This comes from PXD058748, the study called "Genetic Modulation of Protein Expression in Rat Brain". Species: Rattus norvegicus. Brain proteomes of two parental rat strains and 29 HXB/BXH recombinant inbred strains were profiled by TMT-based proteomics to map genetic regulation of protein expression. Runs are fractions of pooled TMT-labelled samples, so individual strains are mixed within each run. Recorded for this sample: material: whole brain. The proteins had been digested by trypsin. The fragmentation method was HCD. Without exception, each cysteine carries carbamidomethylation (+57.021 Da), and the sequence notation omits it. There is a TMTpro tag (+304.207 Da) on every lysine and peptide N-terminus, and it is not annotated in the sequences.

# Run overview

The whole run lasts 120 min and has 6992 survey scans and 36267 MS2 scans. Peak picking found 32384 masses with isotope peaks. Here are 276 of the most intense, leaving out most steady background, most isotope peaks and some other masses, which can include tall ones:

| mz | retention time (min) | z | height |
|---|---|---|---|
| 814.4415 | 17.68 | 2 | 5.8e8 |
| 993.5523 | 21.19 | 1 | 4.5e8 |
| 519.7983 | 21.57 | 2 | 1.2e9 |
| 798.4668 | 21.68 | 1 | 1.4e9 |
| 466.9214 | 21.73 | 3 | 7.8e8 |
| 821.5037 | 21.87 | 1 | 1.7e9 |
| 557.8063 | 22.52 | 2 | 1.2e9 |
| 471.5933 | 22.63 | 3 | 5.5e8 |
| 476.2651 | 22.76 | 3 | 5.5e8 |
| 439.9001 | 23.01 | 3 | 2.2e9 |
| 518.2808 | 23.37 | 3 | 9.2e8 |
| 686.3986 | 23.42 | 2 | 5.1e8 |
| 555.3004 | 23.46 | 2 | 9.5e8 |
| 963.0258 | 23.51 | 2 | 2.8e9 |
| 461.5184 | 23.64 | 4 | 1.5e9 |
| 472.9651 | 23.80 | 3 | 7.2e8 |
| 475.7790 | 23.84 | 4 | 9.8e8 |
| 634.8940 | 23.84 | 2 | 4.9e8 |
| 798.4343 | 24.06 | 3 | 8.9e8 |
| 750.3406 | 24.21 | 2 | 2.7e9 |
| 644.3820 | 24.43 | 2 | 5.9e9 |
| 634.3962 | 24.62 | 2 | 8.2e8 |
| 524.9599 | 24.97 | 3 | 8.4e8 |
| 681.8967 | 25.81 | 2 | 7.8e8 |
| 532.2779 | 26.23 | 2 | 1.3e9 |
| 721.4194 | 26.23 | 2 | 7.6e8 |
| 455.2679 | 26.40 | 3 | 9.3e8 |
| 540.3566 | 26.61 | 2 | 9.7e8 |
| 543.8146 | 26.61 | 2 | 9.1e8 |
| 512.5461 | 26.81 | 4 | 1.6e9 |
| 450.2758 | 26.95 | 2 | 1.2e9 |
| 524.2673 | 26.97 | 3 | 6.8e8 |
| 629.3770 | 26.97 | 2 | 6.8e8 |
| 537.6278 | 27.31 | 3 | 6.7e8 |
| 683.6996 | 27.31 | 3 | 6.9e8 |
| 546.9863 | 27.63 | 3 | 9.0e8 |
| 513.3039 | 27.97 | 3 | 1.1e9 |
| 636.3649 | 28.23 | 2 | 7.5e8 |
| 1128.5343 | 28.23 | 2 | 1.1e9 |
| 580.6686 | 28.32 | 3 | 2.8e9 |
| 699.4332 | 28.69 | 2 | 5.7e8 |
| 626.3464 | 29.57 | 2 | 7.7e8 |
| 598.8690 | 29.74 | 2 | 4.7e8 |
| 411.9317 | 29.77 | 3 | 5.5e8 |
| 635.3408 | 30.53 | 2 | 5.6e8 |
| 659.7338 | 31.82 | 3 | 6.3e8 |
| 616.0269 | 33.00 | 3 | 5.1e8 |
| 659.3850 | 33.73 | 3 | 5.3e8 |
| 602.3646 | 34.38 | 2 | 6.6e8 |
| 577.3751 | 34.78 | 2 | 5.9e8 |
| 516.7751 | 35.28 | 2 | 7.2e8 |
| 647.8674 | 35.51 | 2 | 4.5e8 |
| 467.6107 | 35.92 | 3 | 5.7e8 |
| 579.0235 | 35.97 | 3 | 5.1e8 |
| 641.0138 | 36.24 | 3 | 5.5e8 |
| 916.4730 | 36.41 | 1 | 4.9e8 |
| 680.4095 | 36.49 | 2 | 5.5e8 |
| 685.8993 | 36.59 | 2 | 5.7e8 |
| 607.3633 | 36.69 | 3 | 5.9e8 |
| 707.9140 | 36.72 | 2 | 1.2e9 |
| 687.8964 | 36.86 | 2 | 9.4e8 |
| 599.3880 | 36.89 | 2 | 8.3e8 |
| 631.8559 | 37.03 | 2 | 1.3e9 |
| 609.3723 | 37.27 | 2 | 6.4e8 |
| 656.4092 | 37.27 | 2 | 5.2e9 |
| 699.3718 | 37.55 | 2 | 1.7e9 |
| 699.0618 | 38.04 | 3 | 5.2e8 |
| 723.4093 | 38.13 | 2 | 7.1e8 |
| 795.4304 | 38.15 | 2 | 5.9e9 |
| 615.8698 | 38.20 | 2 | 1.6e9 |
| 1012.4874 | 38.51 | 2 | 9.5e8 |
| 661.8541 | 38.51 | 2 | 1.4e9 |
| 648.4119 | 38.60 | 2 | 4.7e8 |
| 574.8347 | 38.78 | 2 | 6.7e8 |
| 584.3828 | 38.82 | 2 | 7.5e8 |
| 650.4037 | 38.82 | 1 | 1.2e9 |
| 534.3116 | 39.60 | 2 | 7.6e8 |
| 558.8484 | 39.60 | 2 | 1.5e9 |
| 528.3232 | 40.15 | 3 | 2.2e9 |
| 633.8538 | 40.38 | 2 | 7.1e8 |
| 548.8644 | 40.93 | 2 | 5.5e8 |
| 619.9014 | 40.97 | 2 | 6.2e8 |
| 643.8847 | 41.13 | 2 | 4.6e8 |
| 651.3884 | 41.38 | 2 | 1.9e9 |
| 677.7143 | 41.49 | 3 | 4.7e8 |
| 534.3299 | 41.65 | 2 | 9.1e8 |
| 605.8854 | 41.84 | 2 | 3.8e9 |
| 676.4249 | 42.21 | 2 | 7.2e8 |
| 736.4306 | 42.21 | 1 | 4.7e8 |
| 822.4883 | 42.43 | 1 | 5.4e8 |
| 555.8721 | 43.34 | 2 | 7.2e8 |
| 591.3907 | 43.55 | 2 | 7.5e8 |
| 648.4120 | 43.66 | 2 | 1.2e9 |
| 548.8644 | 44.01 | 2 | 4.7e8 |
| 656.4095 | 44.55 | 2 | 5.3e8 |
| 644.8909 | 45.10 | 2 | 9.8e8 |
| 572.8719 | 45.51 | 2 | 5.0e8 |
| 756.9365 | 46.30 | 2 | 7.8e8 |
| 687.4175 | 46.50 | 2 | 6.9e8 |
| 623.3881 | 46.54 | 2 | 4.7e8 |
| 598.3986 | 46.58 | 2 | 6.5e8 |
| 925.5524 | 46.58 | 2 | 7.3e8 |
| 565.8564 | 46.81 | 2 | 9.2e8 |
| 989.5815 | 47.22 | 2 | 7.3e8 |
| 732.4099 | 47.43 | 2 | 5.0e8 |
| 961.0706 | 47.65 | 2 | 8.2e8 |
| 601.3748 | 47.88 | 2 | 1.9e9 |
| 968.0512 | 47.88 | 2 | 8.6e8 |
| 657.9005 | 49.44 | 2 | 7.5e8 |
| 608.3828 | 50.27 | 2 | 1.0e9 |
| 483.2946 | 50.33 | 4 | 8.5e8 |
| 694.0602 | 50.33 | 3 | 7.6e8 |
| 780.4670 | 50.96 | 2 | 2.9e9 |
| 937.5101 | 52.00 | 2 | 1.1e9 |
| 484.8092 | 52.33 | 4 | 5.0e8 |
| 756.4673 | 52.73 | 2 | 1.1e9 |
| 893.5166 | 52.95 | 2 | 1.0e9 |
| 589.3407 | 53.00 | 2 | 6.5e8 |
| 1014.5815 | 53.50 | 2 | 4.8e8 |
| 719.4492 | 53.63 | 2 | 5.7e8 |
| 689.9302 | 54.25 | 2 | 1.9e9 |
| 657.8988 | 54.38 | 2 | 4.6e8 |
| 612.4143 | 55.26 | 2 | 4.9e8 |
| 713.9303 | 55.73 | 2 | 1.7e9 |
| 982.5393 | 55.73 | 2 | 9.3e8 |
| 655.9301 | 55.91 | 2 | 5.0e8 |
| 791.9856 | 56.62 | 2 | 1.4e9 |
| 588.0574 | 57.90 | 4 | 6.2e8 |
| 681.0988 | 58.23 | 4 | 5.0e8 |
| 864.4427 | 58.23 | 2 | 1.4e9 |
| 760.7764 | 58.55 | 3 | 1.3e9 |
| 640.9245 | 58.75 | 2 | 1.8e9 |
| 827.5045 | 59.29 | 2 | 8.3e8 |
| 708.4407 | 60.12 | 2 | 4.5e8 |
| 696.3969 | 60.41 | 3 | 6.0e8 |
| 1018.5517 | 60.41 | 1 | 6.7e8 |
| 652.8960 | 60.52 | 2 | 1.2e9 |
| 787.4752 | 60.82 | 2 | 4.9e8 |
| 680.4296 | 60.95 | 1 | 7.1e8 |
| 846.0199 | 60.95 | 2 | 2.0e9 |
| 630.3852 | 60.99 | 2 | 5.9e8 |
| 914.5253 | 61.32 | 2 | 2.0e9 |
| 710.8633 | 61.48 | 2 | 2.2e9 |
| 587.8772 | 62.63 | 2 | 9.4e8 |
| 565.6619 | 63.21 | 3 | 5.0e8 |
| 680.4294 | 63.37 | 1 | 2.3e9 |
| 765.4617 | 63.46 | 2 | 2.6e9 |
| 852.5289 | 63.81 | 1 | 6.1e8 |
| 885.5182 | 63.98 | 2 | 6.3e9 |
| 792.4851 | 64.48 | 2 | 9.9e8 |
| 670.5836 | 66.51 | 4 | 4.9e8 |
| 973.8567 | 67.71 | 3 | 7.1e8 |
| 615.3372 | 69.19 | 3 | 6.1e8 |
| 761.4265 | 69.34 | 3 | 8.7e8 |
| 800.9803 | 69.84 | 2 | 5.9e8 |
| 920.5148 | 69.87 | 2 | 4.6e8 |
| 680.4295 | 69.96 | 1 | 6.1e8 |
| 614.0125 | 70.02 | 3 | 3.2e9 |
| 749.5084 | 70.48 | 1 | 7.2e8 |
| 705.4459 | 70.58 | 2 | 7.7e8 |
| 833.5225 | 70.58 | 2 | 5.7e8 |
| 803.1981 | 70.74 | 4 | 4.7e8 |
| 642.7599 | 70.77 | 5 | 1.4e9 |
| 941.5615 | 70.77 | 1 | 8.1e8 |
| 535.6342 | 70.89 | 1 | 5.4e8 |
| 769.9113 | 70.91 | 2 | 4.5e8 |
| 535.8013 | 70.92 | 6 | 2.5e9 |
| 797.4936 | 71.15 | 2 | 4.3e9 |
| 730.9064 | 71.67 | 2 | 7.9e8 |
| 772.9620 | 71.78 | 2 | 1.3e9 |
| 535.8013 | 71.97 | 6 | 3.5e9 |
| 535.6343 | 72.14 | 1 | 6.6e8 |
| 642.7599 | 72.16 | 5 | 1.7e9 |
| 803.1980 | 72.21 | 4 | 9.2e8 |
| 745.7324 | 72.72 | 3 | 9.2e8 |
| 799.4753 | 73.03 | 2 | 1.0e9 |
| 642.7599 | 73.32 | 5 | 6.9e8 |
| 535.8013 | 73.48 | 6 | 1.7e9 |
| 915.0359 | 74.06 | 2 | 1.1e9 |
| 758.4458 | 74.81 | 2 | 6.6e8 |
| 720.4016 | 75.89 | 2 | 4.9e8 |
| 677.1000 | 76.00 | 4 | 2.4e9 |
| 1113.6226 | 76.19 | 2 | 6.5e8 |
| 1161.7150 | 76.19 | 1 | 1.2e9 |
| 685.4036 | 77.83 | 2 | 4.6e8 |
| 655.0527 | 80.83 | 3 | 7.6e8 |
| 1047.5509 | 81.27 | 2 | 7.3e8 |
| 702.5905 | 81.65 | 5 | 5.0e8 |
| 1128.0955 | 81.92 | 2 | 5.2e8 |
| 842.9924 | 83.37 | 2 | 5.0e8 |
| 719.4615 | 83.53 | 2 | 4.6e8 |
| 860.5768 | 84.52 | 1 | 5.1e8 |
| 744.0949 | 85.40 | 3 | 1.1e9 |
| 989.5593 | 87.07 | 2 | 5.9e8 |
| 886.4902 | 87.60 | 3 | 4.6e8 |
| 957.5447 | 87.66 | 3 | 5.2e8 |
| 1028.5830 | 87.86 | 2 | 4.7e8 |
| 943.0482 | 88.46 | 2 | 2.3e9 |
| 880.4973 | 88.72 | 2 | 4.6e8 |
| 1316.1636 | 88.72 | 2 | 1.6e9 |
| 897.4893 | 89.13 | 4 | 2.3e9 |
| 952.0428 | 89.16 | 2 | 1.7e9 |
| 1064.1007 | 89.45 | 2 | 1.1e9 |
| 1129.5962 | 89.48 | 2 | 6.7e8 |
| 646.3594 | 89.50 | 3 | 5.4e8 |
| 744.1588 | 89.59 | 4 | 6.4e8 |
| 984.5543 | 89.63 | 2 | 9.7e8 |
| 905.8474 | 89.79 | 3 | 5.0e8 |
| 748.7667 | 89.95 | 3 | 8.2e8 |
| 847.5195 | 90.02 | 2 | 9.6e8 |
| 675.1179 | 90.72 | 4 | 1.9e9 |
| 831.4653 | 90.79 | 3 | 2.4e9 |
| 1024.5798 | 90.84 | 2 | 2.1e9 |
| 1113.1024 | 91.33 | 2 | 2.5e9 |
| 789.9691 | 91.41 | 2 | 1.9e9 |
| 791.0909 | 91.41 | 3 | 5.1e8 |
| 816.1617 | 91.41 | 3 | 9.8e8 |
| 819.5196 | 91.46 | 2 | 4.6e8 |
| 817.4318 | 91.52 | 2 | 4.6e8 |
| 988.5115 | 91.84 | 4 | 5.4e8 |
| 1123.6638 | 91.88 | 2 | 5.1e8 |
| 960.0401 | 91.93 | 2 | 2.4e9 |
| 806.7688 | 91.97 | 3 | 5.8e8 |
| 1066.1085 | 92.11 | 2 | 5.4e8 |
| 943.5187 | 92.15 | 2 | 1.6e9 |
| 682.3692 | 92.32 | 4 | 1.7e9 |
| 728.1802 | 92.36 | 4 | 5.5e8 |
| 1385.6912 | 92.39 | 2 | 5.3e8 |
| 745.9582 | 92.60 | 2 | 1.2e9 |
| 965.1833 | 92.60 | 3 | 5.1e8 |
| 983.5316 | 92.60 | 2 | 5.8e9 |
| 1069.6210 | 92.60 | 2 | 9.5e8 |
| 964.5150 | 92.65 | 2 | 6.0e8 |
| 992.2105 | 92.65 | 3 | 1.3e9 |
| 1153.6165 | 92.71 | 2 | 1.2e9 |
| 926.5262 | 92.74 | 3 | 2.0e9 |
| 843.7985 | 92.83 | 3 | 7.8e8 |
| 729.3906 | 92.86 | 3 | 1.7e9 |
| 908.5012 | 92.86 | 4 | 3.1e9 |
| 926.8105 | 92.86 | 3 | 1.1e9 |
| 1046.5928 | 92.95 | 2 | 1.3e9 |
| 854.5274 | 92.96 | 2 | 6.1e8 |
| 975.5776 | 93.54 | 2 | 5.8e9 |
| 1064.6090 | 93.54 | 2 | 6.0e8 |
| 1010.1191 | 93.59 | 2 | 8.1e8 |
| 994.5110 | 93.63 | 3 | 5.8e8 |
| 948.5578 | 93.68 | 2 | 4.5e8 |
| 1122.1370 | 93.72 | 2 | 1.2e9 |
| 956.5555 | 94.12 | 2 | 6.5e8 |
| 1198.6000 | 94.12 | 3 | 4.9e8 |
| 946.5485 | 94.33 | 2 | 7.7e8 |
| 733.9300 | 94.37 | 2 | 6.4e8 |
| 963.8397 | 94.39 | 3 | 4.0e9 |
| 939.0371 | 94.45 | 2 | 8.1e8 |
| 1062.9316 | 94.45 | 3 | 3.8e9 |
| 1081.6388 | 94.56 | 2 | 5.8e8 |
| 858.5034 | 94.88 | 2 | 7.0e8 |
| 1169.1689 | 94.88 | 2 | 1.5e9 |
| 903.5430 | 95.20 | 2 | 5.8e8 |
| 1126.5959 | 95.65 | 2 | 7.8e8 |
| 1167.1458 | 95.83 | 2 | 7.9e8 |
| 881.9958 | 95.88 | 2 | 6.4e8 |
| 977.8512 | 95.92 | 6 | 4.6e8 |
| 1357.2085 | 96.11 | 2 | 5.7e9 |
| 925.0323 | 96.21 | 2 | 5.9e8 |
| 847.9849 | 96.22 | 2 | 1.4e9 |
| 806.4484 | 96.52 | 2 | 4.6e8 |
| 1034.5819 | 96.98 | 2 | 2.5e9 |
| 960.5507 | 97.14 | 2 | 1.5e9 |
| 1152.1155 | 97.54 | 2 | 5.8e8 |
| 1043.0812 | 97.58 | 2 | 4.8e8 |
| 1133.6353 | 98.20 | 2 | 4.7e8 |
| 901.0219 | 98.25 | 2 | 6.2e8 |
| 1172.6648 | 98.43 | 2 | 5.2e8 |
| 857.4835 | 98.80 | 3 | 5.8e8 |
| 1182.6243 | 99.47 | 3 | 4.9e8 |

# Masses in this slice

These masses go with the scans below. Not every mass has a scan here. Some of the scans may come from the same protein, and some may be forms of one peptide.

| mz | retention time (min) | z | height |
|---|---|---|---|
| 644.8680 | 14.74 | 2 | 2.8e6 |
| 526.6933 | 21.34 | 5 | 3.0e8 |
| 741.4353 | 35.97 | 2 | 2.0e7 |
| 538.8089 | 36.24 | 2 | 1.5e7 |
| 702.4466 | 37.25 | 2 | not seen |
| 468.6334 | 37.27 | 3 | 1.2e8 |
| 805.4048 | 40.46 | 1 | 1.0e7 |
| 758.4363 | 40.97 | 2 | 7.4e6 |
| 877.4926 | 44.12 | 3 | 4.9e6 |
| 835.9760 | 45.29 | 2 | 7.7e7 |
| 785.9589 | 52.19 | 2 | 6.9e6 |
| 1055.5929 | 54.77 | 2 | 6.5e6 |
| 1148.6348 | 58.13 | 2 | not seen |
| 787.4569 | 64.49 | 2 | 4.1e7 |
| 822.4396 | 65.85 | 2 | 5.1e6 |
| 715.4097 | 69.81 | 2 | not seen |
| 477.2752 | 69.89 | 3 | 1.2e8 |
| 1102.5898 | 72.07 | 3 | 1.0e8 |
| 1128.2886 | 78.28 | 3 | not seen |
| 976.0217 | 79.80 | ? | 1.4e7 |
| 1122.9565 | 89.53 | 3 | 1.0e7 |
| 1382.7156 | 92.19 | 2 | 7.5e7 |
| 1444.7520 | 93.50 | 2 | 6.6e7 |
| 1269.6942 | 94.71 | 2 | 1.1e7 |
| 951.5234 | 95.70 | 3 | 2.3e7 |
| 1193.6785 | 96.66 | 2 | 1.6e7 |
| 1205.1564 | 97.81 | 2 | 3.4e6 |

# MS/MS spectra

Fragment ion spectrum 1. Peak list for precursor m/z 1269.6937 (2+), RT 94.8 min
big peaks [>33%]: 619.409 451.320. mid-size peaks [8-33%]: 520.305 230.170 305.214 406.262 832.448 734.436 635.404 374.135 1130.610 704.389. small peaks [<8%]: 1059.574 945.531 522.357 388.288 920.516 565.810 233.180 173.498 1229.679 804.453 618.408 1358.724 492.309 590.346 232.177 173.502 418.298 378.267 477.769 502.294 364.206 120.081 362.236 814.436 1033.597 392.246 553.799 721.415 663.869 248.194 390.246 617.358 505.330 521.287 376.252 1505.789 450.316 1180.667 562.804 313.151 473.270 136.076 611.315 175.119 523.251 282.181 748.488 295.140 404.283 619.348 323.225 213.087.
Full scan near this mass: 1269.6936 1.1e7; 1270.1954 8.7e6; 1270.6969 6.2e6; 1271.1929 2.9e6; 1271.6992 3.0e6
Marked peaks:
| m/z | ion |
|---|---|
| 120.081 | Imm-F |
| 213.087 | DP internal |
| 295.140 | PSQ-H2O internal |
| 305.214 | whole tag |
| 313.151 | PSQ internal |
| 378.267 | a(1) |
| 406.262 | b(1) |
| 451.320 | y(1) |
| 492.309 | a(2) |
| 502.294 | b(2)-H2O |
| 505.330 | y(2)-NH3 |
| 520.305 | b(2) |
| 522.357 | y(2) |
| 611.315 | PSQLNA internal |
| 617.358 | b(3) |
| 619.409 | y(3) |
| 704.389 | b(4) |
| 734.436 | y(4) |
| 804.453 | a(5) |
| 814.436 | b(5)-H2O |
| 832.448 | b(5) |
| 920.516 | y(5) |
| 945.531 | b(6) |
| 1033.597 | y(6) |
| 1059.574 | b(7) |
| 1130.610 | b(8) |
| 1180.667 | y(7) |
| 1229.679 | b(9) |
| 1358.724 | b(10) |
| 1505.789 | b(11) |
Proposed peptide: TNPSQLNAVEFLWDPAK 0.99
From: Upstream-binding protein 1 (Ubp1, A0A8I6GFC7)

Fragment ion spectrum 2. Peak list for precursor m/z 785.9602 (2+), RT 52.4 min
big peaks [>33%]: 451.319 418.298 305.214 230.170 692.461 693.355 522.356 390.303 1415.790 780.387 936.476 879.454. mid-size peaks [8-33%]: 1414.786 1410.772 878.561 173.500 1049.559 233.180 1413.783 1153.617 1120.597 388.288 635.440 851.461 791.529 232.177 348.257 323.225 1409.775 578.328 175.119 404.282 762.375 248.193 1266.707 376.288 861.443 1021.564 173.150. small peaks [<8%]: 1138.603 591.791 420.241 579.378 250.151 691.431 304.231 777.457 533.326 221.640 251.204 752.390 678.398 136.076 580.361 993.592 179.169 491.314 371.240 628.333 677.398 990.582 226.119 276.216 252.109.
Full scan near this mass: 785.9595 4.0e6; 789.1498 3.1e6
Marked peaks:
| m/z | ion |
|---|---|
| 305.214 | whole tag |
| 390.303 | a(1) |
| 418.298 | b(1) |
| 451.319 | y(1) |
| 522.356 | y(2) |
| 578.328 | b(2) |
| 635.440 | y(3) |
| 692.461 | y(4) |
| 693.355 | b(3) |
| 752.390 | a(4) |
| 762.375 | b(4)-H2O |
| 780.387 | b(4) |
| 791.529 | y(5) |
| 851.461 | a(5) |
| 861.443 | b(5)-H2O |
| 878.561 | y(6) |
| 879.454 | b(5) |
| 936.476 | b(6) |
| 993.592 | y(7) |
| 1021.564 | a(7) |
| 1049.559 | b(7) |
| 1120.597 | b(8) |
| 1153.617 | y(8) |
Proposed peptide: ICDSVGLAK 0.99
From: Adaptor protein, phosphotyrosine interacting with PH domain and leucine zipper 1 (Appl1, D3ZWA8)

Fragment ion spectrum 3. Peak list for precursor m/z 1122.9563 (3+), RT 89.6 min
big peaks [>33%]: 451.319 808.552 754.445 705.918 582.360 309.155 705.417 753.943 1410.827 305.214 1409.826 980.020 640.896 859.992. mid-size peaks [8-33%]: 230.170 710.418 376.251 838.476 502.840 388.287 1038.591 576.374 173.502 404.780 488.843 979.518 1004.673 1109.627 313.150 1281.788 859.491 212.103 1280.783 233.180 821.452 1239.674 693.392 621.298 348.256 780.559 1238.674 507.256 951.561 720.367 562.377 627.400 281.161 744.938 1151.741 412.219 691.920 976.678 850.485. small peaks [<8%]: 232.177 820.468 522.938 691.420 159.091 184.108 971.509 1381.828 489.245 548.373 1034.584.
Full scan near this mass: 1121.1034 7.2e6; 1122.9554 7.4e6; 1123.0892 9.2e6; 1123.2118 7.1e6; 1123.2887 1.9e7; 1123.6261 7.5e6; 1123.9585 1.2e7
Marked peaks:
| m/z | ion |
|---|---|
| 184.108 | PN-CO internal |
| 212.103 | PN internal |
| 305.214 | whole tag |
| 309.155 | PPN internal |
| 313.150 | NPT internal |
| 348.256 | a(1) |
| 376.251 | b(1) |
| 404.780 | b(2)++ |
| 412.219 | PTNV internal |
| 451.319 | y(1) |
| 502.840 | b(4)++ |
| 507.256 | PPNPT internal |
| 576.374 | b(5)++ |
| 582.360 | y(2) |
| 621.298 | PPNPTN internal |
| 640.896 | b(6)++ |
| 693.392 | y(3)-NH3 |
| 705.417 | b(7)++ |
| 705.918 | b(7)++ M+1 |
| 710.418 | y(3) |
| 744.938 | b(8)-H2O++ |
| 753.943 | b(8)++ |
| 754.445 | b(8)++ M+1 |
| 780.559 | a(2) |
| 808.552 | b(2) |
| 820.468 | y(4)-H2O |
| 821.452 | y(4)-NH3 |
| 838.476 | y(4) |
| 850.485 | b(10)-H2O++ |
| 859.491 | b(10)++ |
| 951.561 | y(5) |
| 976.678 | a(4) |
| 979.518 | y(15)++ |
| 980.020 | y(15)++ M+1 |
| 1004.673 | b(4) |
| 1038.591 | y(6) |
| 1109.627 | y(7) |
| 1151.741 | b(5) |
| 1238.674 | y(8) |
| 1239.674 | y(8) M+1 |
| 1280.783 | b(6) |
| 1281.788 | b(6) M+1 |
| 1381.828 | a(7) |
| 1409.826 | b(7) |
| 1410.827 | b(7) M+1 |
Proposed peptide: AKPVFEEPPNPTNVEASLQQMK 0.99
From: Tropomodulin-2 (Tmod2, P70566)

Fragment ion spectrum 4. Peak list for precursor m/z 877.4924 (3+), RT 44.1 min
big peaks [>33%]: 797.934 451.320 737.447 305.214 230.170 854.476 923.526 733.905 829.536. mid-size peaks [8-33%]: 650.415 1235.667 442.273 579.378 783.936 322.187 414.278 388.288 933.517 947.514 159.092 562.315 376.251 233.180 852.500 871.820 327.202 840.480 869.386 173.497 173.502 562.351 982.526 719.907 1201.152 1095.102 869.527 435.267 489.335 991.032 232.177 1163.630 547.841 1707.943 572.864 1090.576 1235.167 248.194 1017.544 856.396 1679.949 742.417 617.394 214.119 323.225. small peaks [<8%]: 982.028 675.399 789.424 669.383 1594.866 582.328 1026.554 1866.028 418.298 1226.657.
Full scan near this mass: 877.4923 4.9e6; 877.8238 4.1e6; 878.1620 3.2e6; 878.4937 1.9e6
Marked peaks:
| m/z | ion |
|---|---|
| 159.092 | Imm-W |
| 305.214 | whole tag |
| 414.278 | a(1) |
| 435.267 | b(5)++ |
| 442.273 | b(1) |
| 451.320 | y(1) |
| 562.351 | y(2)-NH3 |
| 579.378 | y(2) |
| 582.328 | b(3)-H2O |
| 650.415 | y(3) |
| 669.383 | b(10)++ |
| 733.905 | b(11)++ |
| 737.447 | y(4) |
| 789.424 | b(12)-NH3++ |
| 797.934 | b(12)++ |
| 852.500 | b(5)-NH3 |
| 854.476 | b(13)++ |
| 869.527 | b(5) |
| 871.820 | prec-NH3+++ |
| 923.526 | y(5) |
| 947.514 | b(14)++ |
| 982.028 | b(15)-H2O++ |
| 982.526 | b(15)-NH3++ |
| 991.032 | b(15)++ |
| 1017.544 | b(16)-H2O++ |
| 1026.554 | b(16)++ |
| 1090.576 | b(17)++ |
| 1095.102 | y(17)++ |
| 1594.866 | b(12) |
| 1679.949 | a(13) |
| 1707.943 | b(13) |
Proposed peptide: HGTLRPGVTNEQLWSAQK 0.99
From: Sideroflexin-5 (Sfxn5, Q8CFD0)

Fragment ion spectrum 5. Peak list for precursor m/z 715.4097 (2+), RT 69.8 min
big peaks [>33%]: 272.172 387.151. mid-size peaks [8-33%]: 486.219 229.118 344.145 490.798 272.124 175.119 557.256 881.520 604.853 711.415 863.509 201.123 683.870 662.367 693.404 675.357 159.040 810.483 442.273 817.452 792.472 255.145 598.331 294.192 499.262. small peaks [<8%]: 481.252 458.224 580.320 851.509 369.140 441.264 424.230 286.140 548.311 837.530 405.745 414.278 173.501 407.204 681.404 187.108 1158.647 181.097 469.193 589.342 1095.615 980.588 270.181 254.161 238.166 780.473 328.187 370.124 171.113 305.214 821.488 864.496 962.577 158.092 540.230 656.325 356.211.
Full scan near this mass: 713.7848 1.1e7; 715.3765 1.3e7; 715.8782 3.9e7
Marked peaks:
| m/z | ion |
|---|---|
| 158.092 | y(1)-NH3 |
| 175.119 | y(1) |
| 254.161 | y(2)-H2O |
| 255.145 | y(2)-NH3 |
| 272.172 | y(2) |
| 305.214 | whole tag |
| 414.278 | a(1) |
| 442.273 | b(1) |
| 589.342 | b(2) |
| 817.452 | b(4) |
| 1158.647 | b(7) |
Proposed peptide: HFLDIIDPR 0.98
From: Sideroflexin-5 (Sfxn5, Q8CFD0)

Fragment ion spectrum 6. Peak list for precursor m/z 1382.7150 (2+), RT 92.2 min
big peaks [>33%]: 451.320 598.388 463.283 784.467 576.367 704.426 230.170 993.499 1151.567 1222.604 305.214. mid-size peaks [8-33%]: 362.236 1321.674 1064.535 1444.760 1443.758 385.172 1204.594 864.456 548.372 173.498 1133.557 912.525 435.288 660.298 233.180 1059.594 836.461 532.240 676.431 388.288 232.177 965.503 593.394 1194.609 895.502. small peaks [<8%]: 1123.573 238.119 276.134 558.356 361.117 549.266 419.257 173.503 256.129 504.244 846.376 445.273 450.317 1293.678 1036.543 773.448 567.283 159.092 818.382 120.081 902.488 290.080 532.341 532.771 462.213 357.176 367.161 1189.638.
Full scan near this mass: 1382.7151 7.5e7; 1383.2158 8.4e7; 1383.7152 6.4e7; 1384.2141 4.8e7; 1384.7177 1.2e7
Marked peaks:
| m/z | ion |
|---|---|
| 120.081 | Imm-F |
| 159.092 | Imm-W |
| 238.119 | PSA-H2O internal |
| 256.129 | PSA internal |
| 276.134 | FQ internal |
| 290.080 | CE internal |
| 305.214 | whole tag |
| 361.117 | CEA internal |
| 362.236 | b(1) |
| 385.172 | PSAE internal |
| 435.288 | a(2) |
| 445.273 | b(2)-H2O |
| 451.320 | y(1) |
| 462.213 | FQW internal |
| 463.283 | b(2) |
| 532.240 | PSAEF internal |
| 548.372 | a(3) |
| 558.356 | b(3)-H2O |
| 576.367 | b(3) |
| 598.388 | y(2) |
| 660.298 | PSAEFQ internal |
| 676.431 | a(4) |
| 704.426 | b(4) |
| 784.467 | y(3) |
| 836.461 | a(5) |
| 864.456 | b(5) |
| 895.502 | y(4)-NH3 |
| 912.525 | y(4) |
| 965.503 | a(6) |
| 993.499 | b(6) |
| 1036.543 | a(7) |
| 1059.594 | y(5) |
| 1064.535 | b(7) |
| 1123.573 | a(8) |
| 1133.557 | b(8)-H2O |
| 1151.567 | b(8) |
| 1194.609 | a(9) |
| 1204.594 | b(9)-H2O |
| 1222.604 | b(9) |
| 1293.678 | a(10) |
| 1321.674 | b(10) |
| 1443.758 | y(9) |
| 1444.760 | y(9) M+1 |
Proposed peptide: GTLQCEASAVPSAEFQWFK 0.99
From: Neurotrimin (Ntm, Q62718)

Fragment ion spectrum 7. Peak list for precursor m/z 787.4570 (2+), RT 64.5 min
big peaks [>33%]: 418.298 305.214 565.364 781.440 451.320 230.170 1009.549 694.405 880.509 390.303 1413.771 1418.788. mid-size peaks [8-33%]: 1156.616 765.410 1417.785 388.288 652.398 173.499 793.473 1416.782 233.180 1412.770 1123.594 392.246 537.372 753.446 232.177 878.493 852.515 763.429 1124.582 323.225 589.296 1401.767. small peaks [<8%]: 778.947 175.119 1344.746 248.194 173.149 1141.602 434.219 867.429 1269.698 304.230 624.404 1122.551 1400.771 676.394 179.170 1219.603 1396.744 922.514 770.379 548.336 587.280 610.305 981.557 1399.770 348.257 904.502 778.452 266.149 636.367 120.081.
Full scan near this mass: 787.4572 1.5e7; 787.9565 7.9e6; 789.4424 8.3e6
Marked peaks:
| m/z | ion |
|---|---|
| 120.081 | Imm-F |
| 305.214 | whole tag |
| 390.303 | a(1) |
| 418.298 | b(1) |
| 451.320 | y(1) |
| 537.372 | a(2) |
| 548.336 | y(2)-NH3 |
| 565.364 | b(2) |
| 624.404 | a(3) |
| 652.398 | b(3) |
| 676.394 | y(3)-H2O |
| 694.405 | y(3) |
| 753.446 | a(4) |
| 763.429 | b(4)-H2O |
| 778.452 | prec-H2O++ |
| 778.947 | prec-NH3++ |
| 781.440 | b(4) |
| 793.473 | y(4) |
| 852.515 | a(5) |
| 880.509 | b(5) |
| 904.502 | y(5)-H2O |
| 922.514 | y(5) |
| 981.557 | a(6) |
| 1009.549 | b(6) |
| 1123.594 | b(7) |
| 1156.616 | y(7) |
Proposed peptide: LFSEVENK 0.99
From: Insulin-degrading enzyme (Ide, P35559)

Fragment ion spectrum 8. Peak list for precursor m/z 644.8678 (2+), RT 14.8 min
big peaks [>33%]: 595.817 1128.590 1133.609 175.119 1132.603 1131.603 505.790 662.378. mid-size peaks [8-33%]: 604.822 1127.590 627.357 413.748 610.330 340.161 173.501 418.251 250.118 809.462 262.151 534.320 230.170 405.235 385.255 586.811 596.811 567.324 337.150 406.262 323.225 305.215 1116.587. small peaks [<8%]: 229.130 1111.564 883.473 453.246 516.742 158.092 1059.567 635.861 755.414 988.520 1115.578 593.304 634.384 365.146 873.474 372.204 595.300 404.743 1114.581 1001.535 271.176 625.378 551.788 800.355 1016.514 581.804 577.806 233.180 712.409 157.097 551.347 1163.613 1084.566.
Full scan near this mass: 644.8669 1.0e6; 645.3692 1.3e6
Marked peaks:
| m/z | ion |
|---|---|
| 158.092 | y(1)-NH3 |
| 175.119 | y(1) |
| 271.176 | y(2)-NH3 |
| 305.215 | whole tag |
| 340.161 | QPGG internal |
| 406.262 | b(1) |
| 453.246 | PGGQL internal |
| 534.320 | b(2) |
| 610.330 | y(6)-NH3 |
| 627.357 | y(6) |
| 634.384 | a(3) |
| 635.861 | prec-H2O++ |
| 662.378 | b(3) |
| 755.414 | y(7) |
| 873.474 | b(6) |
| 883.473 | y(8) |
| 1001.535 | b(7) |
Proposed peptide: TQQPGGQLR 0.99
From: WAS/WASL-interacting protein family member 3 (Wipf3, Q9Z0G8)

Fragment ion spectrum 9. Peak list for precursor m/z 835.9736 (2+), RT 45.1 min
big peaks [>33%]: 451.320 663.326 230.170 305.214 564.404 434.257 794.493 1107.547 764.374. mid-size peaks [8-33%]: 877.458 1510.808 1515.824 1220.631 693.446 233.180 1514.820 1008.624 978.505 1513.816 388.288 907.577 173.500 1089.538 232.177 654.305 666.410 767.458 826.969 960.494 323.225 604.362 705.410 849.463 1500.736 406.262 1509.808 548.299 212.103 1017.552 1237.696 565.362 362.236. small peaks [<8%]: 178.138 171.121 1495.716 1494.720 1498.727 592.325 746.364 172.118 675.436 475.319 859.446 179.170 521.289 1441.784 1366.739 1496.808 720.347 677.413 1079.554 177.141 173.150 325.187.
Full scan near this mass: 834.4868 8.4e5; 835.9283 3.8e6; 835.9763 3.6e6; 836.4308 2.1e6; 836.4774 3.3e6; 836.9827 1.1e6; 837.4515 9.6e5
Marked peaks:
| m/z | ion |
|---|---|
| 305.214 | whole tag |
| 406.262 | a(1) |
| 434.257 | b(1) |
| 451.320 | y(1) |
| 548.299 | b(2) |
| 564.404 | y(2) |
| 663.326 | b(3) |
| 675.436 | y(3)-H2O |
| 693.446 | y(3) |
| 746.364 | b(4)-H2O |
| 764.374 | b(4) |
| 794.493 | y(4) |
| 826.969 | prec-H2O++ |
| 849.463 | a(5) |
| 859.446 | b(5)-H2O |
| 877.458 | b(5) |
| 907.577 | y(5) |
| 960.494 | b(6)-H2O |
| 978.505 | b(6) |
| 1008.624 | y(6) |
| 1079.554 | a(7) |
| 1089.538 | b(7)-H2O |
| 1107.547 | b(7) |
| 1220.631 | b(8) |
| 1237.696 | y(8) |
Proposed peptide: ENDTLTEIK 0.99
From: Tropomodulin-2 (Tmod2, P70566)

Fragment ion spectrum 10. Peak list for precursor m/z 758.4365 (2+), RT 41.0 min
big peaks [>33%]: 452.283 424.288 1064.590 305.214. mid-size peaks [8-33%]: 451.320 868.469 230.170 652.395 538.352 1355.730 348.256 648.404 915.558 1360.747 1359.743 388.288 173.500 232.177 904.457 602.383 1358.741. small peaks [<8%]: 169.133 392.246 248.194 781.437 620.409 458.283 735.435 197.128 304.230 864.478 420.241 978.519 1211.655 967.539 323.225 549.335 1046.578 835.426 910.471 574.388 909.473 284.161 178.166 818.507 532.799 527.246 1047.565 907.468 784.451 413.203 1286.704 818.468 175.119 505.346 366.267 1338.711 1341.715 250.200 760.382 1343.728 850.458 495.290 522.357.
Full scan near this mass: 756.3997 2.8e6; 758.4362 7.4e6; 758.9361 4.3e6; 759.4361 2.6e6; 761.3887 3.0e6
Marked peaks:
| m/z | ion |
|---|---|
| 169.133 | PV-CO internal |
| 197.128 | PV internal |
| 284.161 | PVS internal |
| 305.214 | whole tag |
| 413.203 | PVSE internal |
| 424.288 | a(1) |
| 451.320 | y(1) |
| 452.283 | b(1) |
| 527.246 | PVSEN internal |
| 532.799 | y(7)++ |
| 538.352 | y(2) |
| 549.335 | b(2) |
| 620.409 | a(3) |
| 648.404 | b(3) |
| 652.395 | y(3) |
| 735.435 | b(4) |
| 781.437 | y(4) |
| 850.458 | y(5)-H2O |
| 864.478 | b(5) |
| 868.469 | y(5) |
| 967.539 | y(6) |
| 978.519 | b(6) |
| 1046.578 | y(7)-H2O |
| 1047.565 | y(7)-NH3 |
| 1064.590 | y(7) |
Proposed peptide: FPVSENSK 0.99
From: Nicotinamide phosphoribosyltransferase (Nampt, Q80Z29)

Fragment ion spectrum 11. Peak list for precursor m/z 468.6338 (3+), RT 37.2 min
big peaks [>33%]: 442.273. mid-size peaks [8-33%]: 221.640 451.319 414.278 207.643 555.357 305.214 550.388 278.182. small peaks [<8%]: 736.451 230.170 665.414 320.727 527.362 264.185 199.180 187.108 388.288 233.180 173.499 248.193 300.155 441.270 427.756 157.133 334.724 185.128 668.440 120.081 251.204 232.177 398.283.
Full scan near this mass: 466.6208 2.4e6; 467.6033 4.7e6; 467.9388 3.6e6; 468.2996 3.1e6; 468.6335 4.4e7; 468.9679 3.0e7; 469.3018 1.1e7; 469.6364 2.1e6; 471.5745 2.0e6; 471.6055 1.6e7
Marked peaks:
| m/z | ion |
|---|---|
| 157.133 | IA-CO internal |
| 185.128 | IA internal |
| 221.640 | b(1)++ |
| 278.182 | b(2)++ |
| 300.155 | IAD internal |
| 305.214 | whole tag |
| 334.724 | b(3)++ |
| 414.278 | a(1) |
| 427.756 | b(5)++ |
| 442.273 | b(1) |
| 451.319 | y(1) |
| 527.362 | a(2) |
| 550.388 | y(2) |
| 555.357 | b(2) |
| 665.414 | y(3) |
| 668.440 | b(3) |
| 736.451 | y(4) |
Proposed peptide: HLIADVK 0.99
From: Solute carrier family 15 member 2 (Slc15a2, Q63424)

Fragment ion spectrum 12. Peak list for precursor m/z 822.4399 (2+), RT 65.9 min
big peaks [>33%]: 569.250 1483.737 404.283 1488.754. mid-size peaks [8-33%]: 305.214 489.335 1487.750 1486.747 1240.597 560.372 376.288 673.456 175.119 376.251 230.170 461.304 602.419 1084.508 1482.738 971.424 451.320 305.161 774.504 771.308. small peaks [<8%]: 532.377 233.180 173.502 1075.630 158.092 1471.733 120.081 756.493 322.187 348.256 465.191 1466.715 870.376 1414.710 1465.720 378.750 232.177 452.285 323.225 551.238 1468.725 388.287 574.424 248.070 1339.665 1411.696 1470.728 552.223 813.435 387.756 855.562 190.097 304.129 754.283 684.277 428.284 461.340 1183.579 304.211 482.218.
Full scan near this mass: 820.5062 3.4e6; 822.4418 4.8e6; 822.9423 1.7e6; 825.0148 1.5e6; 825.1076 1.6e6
Marked peaks:
| m/z | ion |
|---|---|
| 120.081 | Imm-F |
| 158.092 | y(1)-NH3 |
| 175.119 | y(1) |
| 248.070 | SC internal |
| 305.161 | y(2)-NH3 |
| 305.214 | whole tag |
| 322.187 | y(2) |
| 376.288 | a(1) |
| 404.283 | b(1) |
| 461.304 | b(2) |
| 465.191 | y(3)-NH3 |
| 482.218 | y(3) |
| 532.377 | a(3) |
| 551.238 | y(4)-H2O |
| 552.223 | y(4)-NH3 |
| 560.372 | b(3) |
| 569.250 | y(4) |
| 673.456 | b(4) |
| 684.277 | y(5) |
| 754.283 | y(6)-NH3 |
| 756.493 | b(5)-H2O |
| 771.308 | y(6) |
| 774.504 | b(5) |
| 813.435 | prec-H2O++ |
| 855.562 | b(6)-H2O |
| 870.376 | y(7) |
| 971.424 | y(8) |
| 1075.630 | b(8) |
| 1084.508 | y(9) |
| 1183.579 | y(10) |
| 1240.597 | y(11) |
Proposed peptide: VGVLTVSDSCFR 0.99
From: Gephyrin (Gphn, Q03555)

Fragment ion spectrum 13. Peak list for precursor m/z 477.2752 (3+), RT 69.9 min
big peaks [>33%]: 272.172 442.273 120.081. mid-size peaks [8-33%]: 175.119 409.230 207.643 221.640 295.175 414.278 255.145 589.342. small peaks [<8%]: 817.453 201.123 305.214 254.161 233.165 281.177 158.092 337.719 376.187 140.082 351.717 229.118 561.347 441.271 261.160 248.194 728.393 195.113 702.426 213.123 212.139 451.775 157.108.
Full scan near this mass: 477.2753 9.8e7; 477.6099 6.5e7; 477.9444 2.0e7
Same neutral mass as scan 5, in a different charge state and at about the same time. Recurring here: scan 5's b(1), b(2), b(4), y(1) and y(2).
Marked peaks:
| m/z | ion |
|---|---|
| 120.081 | Imm-F |
| 157.108 | y(1)-H2O |
| 158.092 | y(1)-NH3 |
| 175.119 | y(1) |
| 201.123 | LD-CO internal |
| 221.640 | b(1)++ |
| 229.118 | LD internal |
| 233.165 | FL-CO internal |
| 254.161 | y(2)-H2O |
| 255.145 | y(2)-NH3 |
| 261.160 | FL internal |
| 272.172 | y(2) |
| 295.175 | b(2)++ |
| 305.214 | whole tag |
| 351.717 | b(3)++ |
| 376.187 | FLD internal |
| 409.230 | b(4)++ |
| 414.278 | a(1) |
| 442.273 | b(1) |
| 561.347 | a(2) |
| 589.342 | b(2) |
| 702.426 | b(3) |
| 728.393 | y(6) |
| 817.453 | b(4) |
Proposed peptide: HFLDIIDPR 0.99
From: Sideroflexin-5 (Sfxn5, Q8CFD0)

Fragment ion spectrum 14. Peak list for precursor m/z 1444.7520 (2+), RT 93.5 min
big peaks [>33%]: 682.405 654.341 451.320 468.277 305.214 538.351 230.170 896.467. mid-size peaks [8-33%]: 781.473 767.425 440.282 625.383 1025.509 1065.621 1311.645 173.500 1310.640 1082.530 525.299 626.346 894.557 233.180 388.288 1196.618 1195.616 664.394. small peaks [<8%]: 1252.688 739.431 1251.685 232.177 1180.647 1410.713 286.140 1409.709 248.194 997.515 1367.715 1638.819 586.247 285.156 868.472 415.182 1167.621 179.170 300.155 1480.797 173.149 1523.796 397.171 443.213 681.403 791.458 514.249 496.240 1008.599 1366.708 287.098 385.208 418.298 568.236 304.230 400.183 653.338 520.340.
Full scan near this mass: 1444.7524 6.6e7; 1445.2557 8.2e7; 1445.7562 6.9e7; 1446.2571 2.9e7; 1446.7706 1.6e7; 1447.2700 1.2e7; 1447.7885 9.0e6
Marked peaks:
| m/z | ion |
|---|---|
| 285.156 | GNL internal |
| 286.140 | GID internal |
| 287.098 | DGN internal |
| 300.155 | GEL internal |
| 305.214 | whole tag |
| 385.208 | GIDV internal |
| 400.183 | DGNL internal |
| 415.182 | EGID internal |
| 440.282 | a(1) |
| 443.213 | DVLD internal |
| 451.320 | y(1) |
| 468.277 | b(1) |
| 520.340 | y(2)-H2O |
| 525.299 | b(2) |
| 538.351 | y(2) |
| 625.383 | y(3) |
| 626.346 | a(3) |
| 654.341 | b(3) |
| 664.394 | y(4)-H2O |
| 682.405 | y(4) |
| 739.431 | a(4) |
| 767.425 | b(4) |
| 781.473 | y(5) |
| 868.472 | a(5) |
| 894.557 | y(6) |
| 896.467 | b(5) |
| 997.515 | a(6) |
| 1008.599 | y(7) |
| 1025.509 | b(6) |
| 1065.621 | y(8) |
| 1082.530 | b(7) |
| 1167.621 | a(8) |
| 1180.647 | y(9) |
| 1195.616 | b(8) |
| 1196.618 | b(8) M+1 |
| 1251.685 | y(10) |
| 1252.688 | y(10) M+1 |
| 1310.640 | b(9) |
| 1311.645 | b(9) M+1 |
| 1366.708 | y(11) |
| 1367.715 | y(11) M+1 |
| 1409.709 | b(10) |
| 1410.713 | b(10) M+1 |
Proposed peptide: YGELEEGIDVLDADGNLVGSSK 0.99
From: Sideroflexin-5 (Sfxn5, Q8CFD0)

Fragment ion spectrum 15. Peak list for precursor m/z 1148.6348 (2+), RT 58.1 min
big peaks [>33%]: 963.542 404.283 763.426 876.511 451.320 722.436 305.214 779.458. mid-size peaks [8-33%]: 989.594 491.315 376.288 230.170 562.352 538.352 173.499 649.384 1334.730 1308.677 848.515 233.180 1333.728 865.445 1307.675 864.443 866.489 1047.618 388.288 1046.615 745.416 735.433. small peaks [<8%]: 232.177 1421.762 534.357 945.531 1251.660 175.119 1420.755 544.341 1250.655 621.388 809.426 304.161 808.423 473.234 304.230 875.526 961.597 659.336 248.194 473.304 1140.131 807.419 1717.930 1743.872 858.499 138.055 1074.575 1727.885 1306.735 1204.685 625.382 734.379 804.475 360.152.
Marked peaks:
| m/z | ion |
|---|---|
| 305.214 | whole tag |
| 360.152 | SASN internal |
| 376.288 | a(1) |
| 404.283 | b(1) |
| 451.320 | y(1) |
| 473.304 | b(2)-H2O |
| 491.315 | b(2) |
| 534.357 | a(3) |
| 538.352 | y(2) |
| 544.341 | b(3)-H2O |
| 562.352 | b(3) |
| 621.388 | a(4) |
| 625.382 | y(3) |
| 649.384 | b(4) |
| 722.436 | y(4) |
| 735.433 | a(5) |
| 745.416 | b(5)-H2O |
| 763.426 | b(5) |
| 779.458 | y(5) |
| 848.515 | a(6) |
| 858.499 | b(6)-H2O |
| 866.489 | y(6) |
| 876.511 | b(6) |
| 945.531 | y(7)-H2O |
| 961.597 | a(7) |
| 963.542 | y(7) |
| 989.594 | b(7) |
| 1046.615 | b(8) |
| 1047.618 | b(8) M+1 |
| 1074.575 | y(8)-H2O |
| 1140.131 | prec-NH3++ |
| 1204.685 | b(10) |
| 1250.655 | y(10) |
| 1251.660 | y(10) M+1 |
| 1307.675 | y(11) |
| 1308.677 | y(11) M+1 |
| 1333.728 | b(11) |
| 1334.730 | b(11) M+1 |
| 1420.755 | y(12) |
| 1421.762 | y(12) M+1 |
Proposed peptide: VSASNILGTGEPSGPSSK 0.99
From: Contactin-2 (Cntn2, P22063)

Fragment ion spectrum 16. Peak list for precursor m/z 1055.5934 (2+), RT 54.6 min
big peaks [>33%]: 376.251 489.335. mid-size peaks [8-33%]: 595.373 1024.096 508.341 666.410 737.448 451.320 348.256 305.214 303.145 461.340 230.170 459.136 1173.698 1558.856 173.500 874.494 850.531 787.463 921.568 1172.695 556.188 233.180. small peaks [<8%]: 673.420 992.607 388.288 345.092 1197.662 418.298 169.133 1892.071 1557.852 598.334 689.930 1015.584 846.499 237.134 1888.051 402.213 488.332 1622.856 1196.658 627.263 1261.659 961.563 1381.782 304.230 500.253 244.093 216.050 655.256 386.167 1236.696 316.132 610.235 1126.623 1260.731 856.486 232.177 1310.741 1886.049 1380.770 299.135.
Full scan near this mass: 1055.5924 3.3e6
Marked peaks:
| m/z | ion |
|---|---|
| 299.135 | PSN internal |
| 305.214 | whole tag |
| 316.132 | PM(ox)A internal |
| 348.256 | a(1) |
| 376.251 | b(1) |
| 386.167 | PSNS internal |
| 451.320 | y(1) |
| 461.340 | a(2) |
| 489.335 | b(2) |
| 500.253 | PM(ox)AAL internal |
| 508.341 | y(2) |
| 595.373 | y(3) |
| 666.410 | y(4) |
| 673.420 | b(4) |
| 737.448 | y(5) |
| 787.463 | b(5) |
| 846.499 | a(6) |
| 850.531 | y(6) |
| 856.486 | b(6)-H2O |
| 874.494 | b(6) |
| 921.568 | y(7) |
| 992.607 | y(8) |
| 1172.695 | y(10)-CH4SO |
| 1196.658 | b(10)-CH4SO |
| 1197.662 | b(10)-CH4SO M+1 |
| 1236.696 | y(10) |
| 1557.852 | y(14)-CH4SO |
Proposed peptide: ALPSNSPM(ox)AALAASGK 0.99
From: Vesicle-associated membrane protein-associated protein B (Vapb, Q9Z269)

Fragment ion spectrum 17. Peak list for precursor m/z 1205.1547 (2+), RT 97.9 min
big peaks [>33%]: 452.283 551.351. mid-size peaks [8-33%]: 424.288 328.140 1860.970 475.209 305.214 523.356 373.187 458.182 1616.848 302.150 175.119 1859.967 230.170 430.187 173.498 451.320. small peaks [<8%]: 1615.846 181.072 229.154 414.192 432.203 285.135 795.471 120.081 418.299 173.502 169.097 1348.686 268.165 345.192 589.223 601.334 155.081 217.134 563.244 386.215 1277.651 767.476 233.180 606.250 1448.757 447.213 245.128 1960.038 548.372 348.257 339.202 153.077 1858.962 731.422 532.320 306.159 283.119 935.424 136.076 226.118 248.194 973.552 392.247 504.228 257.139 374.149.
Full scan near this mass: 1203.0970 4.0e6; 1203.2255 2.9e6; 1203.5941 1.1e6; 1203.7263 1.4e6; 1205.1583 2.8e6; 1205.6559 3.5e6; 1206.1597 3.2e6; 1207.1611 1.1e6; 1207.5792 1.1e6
Marked peaks:
| m/z | ion |
|---|---|
| 120.081 | Imm-F |
| 175.119 | y(1) |
| 268.165 | PAV internal |
| 305.214 | whole tag |
| 306.159 | y(2) |
| 339.202 | PAVA internal |
| 374.149 | CNV internal |
| 424.288 | a(1) |
| 452.283 | b(1) |
| 523.356 | a(2) |
| 551.351 | b(2) |
| 731.422 | y(6) |
| 767.476 | a(4) |
| 795.471 | b(4) |
| 1858.962 | y(17) |
Proposed peptide: FVPFPAVASANICNVVLMR 0.90
From: Sideroflexin-5 (Sfxn5, Q8CFD0)

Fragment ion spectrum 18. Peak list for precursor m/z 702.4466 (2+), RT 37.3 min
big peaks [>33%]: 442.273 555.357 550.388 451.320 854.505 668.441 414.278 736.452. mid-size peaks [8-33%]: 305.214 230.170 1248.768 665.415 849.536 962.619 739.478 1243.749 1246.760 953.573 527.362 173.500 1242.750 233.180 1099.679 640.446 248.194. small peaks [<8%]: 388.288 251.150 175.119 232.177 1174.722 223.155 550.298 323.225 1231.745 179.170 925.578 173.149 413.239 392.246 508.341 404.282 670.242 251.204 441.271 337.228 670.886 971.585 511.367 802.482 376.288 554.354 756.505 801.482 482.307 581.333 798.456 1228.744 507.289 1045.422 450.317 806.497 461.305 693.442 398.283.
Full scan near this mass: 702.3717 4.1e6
The same neutral mass as scan 11, at another charge and at about the same time. Recurring here: that scan's b(1), b(2), b(3), y(1), y(2), y(3) and y(4).
Marked peaks:
| m/z | ion |
|---|---|
| 305.214 | whole tag |
| 413.239 | LIAD internal |
| 414.278 | a(1) |
| 442.273 | b(1) |
| 451.320 | y(1) |
| 527.362 | a(2) |
| 550.388 | y(2) |
| 555.357 | b(2) |
| 640.446 | a(3) |
| 665.415 | y(3) |
| 668.441 | b(3) |
| 693.442 | prec-H2O++ |
| 736.452 | y(4) |
| 739.478 | b(4) |
| 849.536 | y(5) |
| 854.505 | b(5) |
| 925.578 | a(6) |
| 953.573 | b(6) |
| 962.619 | y(6) |
Proposed peptide: HLIADVK 0.99
From: Solute carrier family 15 member 2 (Slc15a2, Q63424)

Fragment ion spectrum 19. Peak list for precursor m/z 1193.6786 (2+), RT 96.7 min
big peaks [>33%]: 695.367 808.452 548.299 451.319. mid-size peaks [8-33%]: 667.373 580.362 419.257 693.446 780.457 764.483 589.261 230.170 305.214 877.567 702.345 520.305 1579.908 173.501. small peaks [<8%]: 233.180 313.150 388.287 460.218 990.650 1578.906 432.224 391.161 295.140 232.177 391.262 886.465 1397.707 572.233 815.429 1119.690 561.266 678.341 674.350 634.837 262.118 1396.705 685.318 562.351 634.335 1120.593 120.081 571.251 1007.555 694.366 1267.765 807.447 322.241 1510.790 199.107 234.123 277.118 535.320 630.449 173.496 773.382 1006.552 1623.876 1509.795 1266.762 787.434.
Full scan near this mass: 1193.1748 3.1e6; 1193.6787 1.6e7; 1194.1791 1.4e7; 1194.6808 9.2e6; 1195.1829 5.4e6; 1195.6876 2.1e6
Marked peaks:
| m/z | ion |
|---|---|
| 120.081 | Imm-F |
| 199.107 | PT internal |
| 234.123 | NF-CO internal |
| 262.118 | NF internal |
| 277.118 | EF internal |
| 295.140 | PTN-H2O internal |
| 305.214 | whole tag |
| 313.150 | PTN internal |
| 391.161 | NFE internal |
| 391.262 | a(1) |
| 419.257 | b(1) |
| 451.319 | y(1) |
| 460.218 | PTNF internal |
| 520.305 | a(2) |
| 548.299 | b(2) |
| 562.351 | y(2)-H2O |
| 580.362 | y(2) |
| 589.261 | PTNFE internal |
| 667.373 | a(3) |
| 678.341 | b(3)-NH3 |
| 693.446 | y(3) |
| 695.367 | b(3) |
| 702.345 | PTNFEI internal |
| 764.483 | y(4) |
| 780.457 | a(4) |
| 808.452 | b(4) |
| 877.567 | y(5) |
| 990.650 | y(6) |
| 1006.552 | b(6) |
| 1007.555 | b(6) M+1 |
| 1119.690 | y(7) |
| 1120.593 | b(7) |
| 1266.762 | y(8) |
| 1267.765 | y(8) M+1 |
| 1396.705 | b(9) |
| 1397.707 | b(9) M+1 |
| 1509.795 | b(10) |
| 1510.790 | b(10) M+1 |
| 1578.906 | y(11) |
Proposed peptide: NEFIPTNFEILALEK 0.99
From: Insulin-degrading enzyme (Ide, P35559)

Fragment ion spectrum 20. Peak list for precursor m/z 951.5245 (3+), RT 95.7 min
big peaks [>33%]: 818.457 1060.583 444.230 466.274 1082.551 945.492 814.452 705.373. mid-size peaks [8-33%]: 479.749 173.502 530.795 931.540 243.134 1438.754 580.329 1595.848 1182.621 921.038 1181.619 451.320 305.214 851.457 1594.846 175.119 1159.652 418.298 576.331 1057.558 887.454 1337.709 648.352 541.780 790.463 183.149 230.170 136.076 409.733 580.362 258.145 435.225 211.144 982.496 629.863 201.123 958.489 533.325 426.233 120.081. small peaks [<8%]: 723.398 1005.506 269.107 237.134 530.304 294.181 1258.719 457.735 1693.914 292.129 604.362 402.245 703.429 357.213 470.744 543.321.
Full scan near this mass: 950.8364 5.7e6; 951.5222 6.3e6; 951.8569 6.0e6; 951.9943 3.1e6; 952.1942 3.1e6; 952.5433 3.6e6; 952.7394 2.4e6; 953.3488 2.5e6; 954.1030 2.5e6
Marked peaks:
| m/z | ion |
|---|---|
| 175.119 | y(1) |
| 201.123 | VT internal |
| 237.134 | VH internal |
| 243.134 | LE internal |
| 258.145 | GVT internal |
| 269.107 | HM internal |
| 305.214 | whole tag |
| 357.213 | VGVT internal |
| 402.245 | y(4) |
| 418.298 | b(1) |
| 530.304 | y(5) |
| 533.325 | b(2) |
| 541.780 | y(10)++ |
| 648.352 | b(3) |
| 705.373 | b(4) |
| 790.463 | a(5) |
| 814.452 | y(8) |
| 818.457 | b(5) |
| 931.540 | b(6) |
| 945.492 | y(9) |
| 1060.583 | b(7) |
| 1082.551 | y(10) |
| 1159.652 | b(8) |
| 1181.619 | y(11) |
| 1182.621 | y(11) M+1 |
| 1258.719 | b(9) |
| 1337.709 | y(13) |
| 1438.754 | y(14) |
| 1594.846 | y(16) |
| 1595.848 | y(16) M+1 |
| 1693.914 | y(17) |
Proposed peptide: IDDGLLEVVGVTGVVHMGQVQGGLR 0.99
From: Diacylglycerol kinase theta (Dgkq, D3ZEY4)

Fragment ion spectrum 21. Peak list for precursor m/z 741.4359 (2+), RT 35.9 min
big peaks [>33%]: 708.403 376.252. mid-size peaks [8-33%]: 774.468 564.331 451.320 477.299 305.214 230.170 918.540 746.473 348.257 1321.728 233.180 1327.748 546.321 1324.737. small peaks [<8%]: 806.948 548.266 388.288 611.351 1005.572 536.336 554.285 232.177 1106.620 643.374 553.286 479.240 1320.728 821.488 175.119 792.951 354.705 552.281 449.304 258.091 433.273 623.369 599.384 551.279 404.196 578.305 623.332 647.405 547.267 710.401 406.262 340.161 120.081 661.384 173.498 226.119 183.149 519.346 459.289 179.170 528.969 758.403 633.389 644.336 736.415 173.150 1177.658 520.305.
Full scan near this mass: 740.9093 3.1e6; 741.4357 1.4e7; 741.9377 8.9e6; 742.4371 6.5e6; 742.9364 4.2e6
Marked peaks:
| m/z | ion |
|---|---|
| 258.091 | PC internal |
| 305.214 | whole tag |
| 348.257 | a(1) |
| 376.252 | b(1) |
| 449.304 | a(2) |
| 451.320 | y(1) |
| 459.289 | b(2)-H2O |
| 477.299 | b(2) |
| 536.336 | a(3) |
| 546.321 | b(3)-H2O |
| 564.331 | b(3) |
| 611.351 | y(2) |
| 633.389 | a(4) |
| 643.374 | b(4)-H2O |
| 661.384 | b(4) |
| 708.403 | y(3) |
| 746.473 | a(5) |
| 774.468 | b(5) |
| 821.488 | y(4) |
| 918.540 | y(5) |
| 1005.572 | y(6) |
| 1106.620 | y(7) |
Proposed peptide: ATSPLPCK 0.99
From: Inositol-3-phosphate synthase 1 (Isyna1, Q6AYK3)

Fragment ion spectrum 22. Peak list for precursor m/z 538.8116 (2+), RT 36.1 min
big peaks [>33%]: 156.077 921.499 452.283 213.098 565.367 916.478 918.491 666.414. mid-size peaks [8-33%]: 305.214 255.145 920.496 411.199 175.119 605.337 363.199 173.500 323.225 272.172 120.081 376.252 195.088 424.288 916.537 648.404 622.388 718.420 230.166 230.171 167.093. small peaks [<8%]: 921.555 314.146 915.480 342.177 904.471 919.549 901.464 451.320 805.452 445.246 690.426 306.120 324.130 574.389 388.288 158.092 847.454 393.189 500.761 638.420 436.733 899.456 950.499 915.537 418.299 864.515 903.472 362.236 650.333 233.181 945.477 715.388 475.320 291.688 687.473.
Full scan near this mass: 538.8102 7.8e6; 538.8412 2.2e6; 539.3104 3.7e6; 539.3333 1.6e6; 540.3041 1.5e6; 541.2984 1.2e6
Marked peaks:
| m/z | ion |
|---|---|
| 158.092 | y(1)-NH3 |
| 175.119 | y(1) |
| 255.145 | y(2)-NH3 |
| 272.172 | y(2) |
| 305.214 | whole tag |
| 342.177 | y(3)-NH3 |
| 362.236 | b(1) |
| 605.337 | b(3) |
| 690.426 | a(4) |
| 715.388 | y(6) |
| 718.420 | b(4) |
| 805.452 | b(5) |
Proposed peptide: GWGISPR 0.80; alternatively GWGLSPR 0.10
From: Serine/threonine-protein phosphatase 2A catalytic subunit alpha isoform (Ppp2ca, P63331) (or a close relative)

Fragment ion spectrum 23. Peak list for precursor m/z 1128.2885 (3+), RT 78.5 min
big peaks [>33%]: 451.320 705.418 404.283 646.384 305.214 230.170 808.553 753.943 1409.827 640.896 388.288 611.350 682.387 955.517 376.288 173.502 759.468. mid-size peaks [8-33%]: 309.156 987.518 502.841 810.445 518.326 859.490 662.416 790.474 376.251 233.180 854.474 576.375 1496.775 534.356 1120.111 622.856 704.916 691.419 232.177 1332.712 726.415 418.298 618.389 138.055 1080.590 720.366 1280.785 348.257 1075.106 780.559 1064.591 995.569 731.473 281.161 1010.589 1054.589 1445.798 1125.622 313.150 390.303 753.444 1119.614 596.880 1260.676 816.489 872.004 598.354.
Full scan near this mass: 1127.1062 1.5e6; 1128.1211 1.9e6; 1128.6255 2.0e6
Compared with scan 3, this peptide measures about 16.00 Da heavier. Recurring here: that scan's b(5)++, b(6), b(6)++, b(7), b(7)++, b(8)++, b(10)++ and y(1). Moved by the same mass: scan 3's y(2) to 598.354, y(3) to 726.415, y(4) to 854.474, y(6) to 1054.589, y(7) to 1125.622.
Marked peaks:
| m/z | ion |
|---|---|
| 305.214 | whole tag |
| 309.156 | PPN internal |
| 313.150 | NPT internal |
| 348.257 | a(1) |
| 376.251 | b(1) |
| 451.320 | y(1) |
| 502.841 | b(4)++ |
| 534.356 | y(2)-CH4SO |
| 576.375 | b(5)++ |
| 598.354 | y(2) |
| 640.896 | b(6)++ |
| 662.416 | y(3)-CH4SO |
| 705.418 | b(7)++ |
| 726.415 | y(3) |
| 753.943 | b(8)++ |
| 780.559 | a(2) |
| 790.474 | y(4)-CH4SO |
| 808.553 | b(2) |
| 854.474 | y(4) |
| 859.490 | b(10)++ |
| 955.517 | y(15)-CH4SO++ |
| 987.518 | y(15)++ |
| 1054.589 | y(6) |
| 1125.622 | y(7) |
| 1280.785 | b(6) |
| 1409.827 | b(7) |
Proposed peptide: AKPVFEEPPNPTNVEASLQQM(ox)K 0.99
From: Tropomodulin-2 (Tmod2, P70566)

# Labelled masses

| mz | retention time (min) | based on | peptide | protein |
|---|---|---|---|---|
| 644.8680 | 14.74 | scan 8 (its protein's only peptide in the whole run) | TQQPGGQLR | Wipf3 (rests on one peptide) |
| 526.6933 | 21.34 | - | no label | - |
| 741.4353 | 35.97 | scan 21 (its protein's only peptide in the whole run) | ATSPLPCK | Isyna1 (rests on one peptide) |
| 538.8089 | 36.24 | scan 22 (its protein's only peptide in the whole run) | GWGISPR (I or L uncertain) | Ppp2ca (or a close relative) (rests on one peptide) |
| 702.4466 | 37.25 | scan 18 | HLIADVK | Slc15a2 |
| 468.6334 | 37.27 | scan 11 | HLIADVK | Slc15a2 |
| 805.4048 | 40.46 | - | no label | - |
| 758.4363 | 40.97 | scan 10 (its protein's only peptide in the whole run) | FPVSENSK | Nampt (rests on one peptide) |
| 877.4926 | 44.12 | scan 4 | HGTLRPGVTNEQLWSAQK | Sfxn5 |
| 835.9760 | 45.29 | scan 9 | ENDTLTEIK | Tmod2 |
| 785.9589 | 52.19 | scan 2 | ICDSVGLAK | Appl1 |
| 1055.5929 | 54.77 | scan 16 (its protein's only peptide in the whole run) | ALPSNSPM(ox)AALAASGK | Vapb (rests on one peptide) |
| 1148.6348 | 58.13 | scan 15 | VSASNILGTGEPSGPSSK | Cntn2 |
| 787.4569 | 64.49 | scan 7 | LFSEVENK | Ide |
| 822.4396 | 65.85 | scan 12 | VGVLTVSDSCFR | Gphn |
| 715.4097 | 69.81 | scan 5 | HFLDIIDPR | Sfxn5 |
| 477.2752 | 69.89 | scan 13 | HFLDIIDPR | Sfxn5 |
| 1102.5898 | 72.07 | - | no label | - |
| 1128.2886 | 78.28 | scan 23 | AKPVFEEPPNPTNVEASLQQM(ox)K | Tmod2 |
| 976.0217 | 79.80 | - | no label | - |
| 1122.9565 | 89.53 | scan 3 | AKPVFEEPPNPTNVEASLQQMK | Tmod2 |
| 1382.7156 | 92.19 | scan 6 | GTLQCEASAVPSAEFQWFK | Ntm |
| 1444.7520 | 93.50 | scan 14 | YGELEEGIDVLDADGNLVGSSK | Sfxn5 |
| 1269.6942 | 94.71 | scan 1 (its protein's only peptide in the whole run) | TNPSQLNAVEFLWDPAK | Ubp1 (rests on one peptide) |
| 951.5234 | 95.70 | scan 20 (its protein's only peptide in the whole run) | IDDGLLEVVGVTGVVHMGQVQGGLR | Dgkq (rests on one peptide) |
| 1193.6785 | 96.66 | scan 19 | NEFIPTNFEILALEK | Ide |
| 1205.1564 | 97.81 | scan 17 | FVPFPAVASANICNVVLMR | Sfxn5 |

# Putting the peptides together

- Scans 3, 9 and 23: 2 peptides of Tropomodulin-2 (Tmod2, P70566). These scans cover residues 172-193 and 280-288 of its 351 residues.
- Scans 4, 5, 13, 14 and 17: 4 peptides of Sideroflexin-5 (Sfxn5, Q8CFD0). These scans cover residues 45-53, 74-91 and 204-244 of its 342 residues.
- Scans 7 and 19: 2 peptides of Insulin-degrading enzyme (Ide, P35559). These scans cover residues 274-281 and 528-542 of its 1019 residues.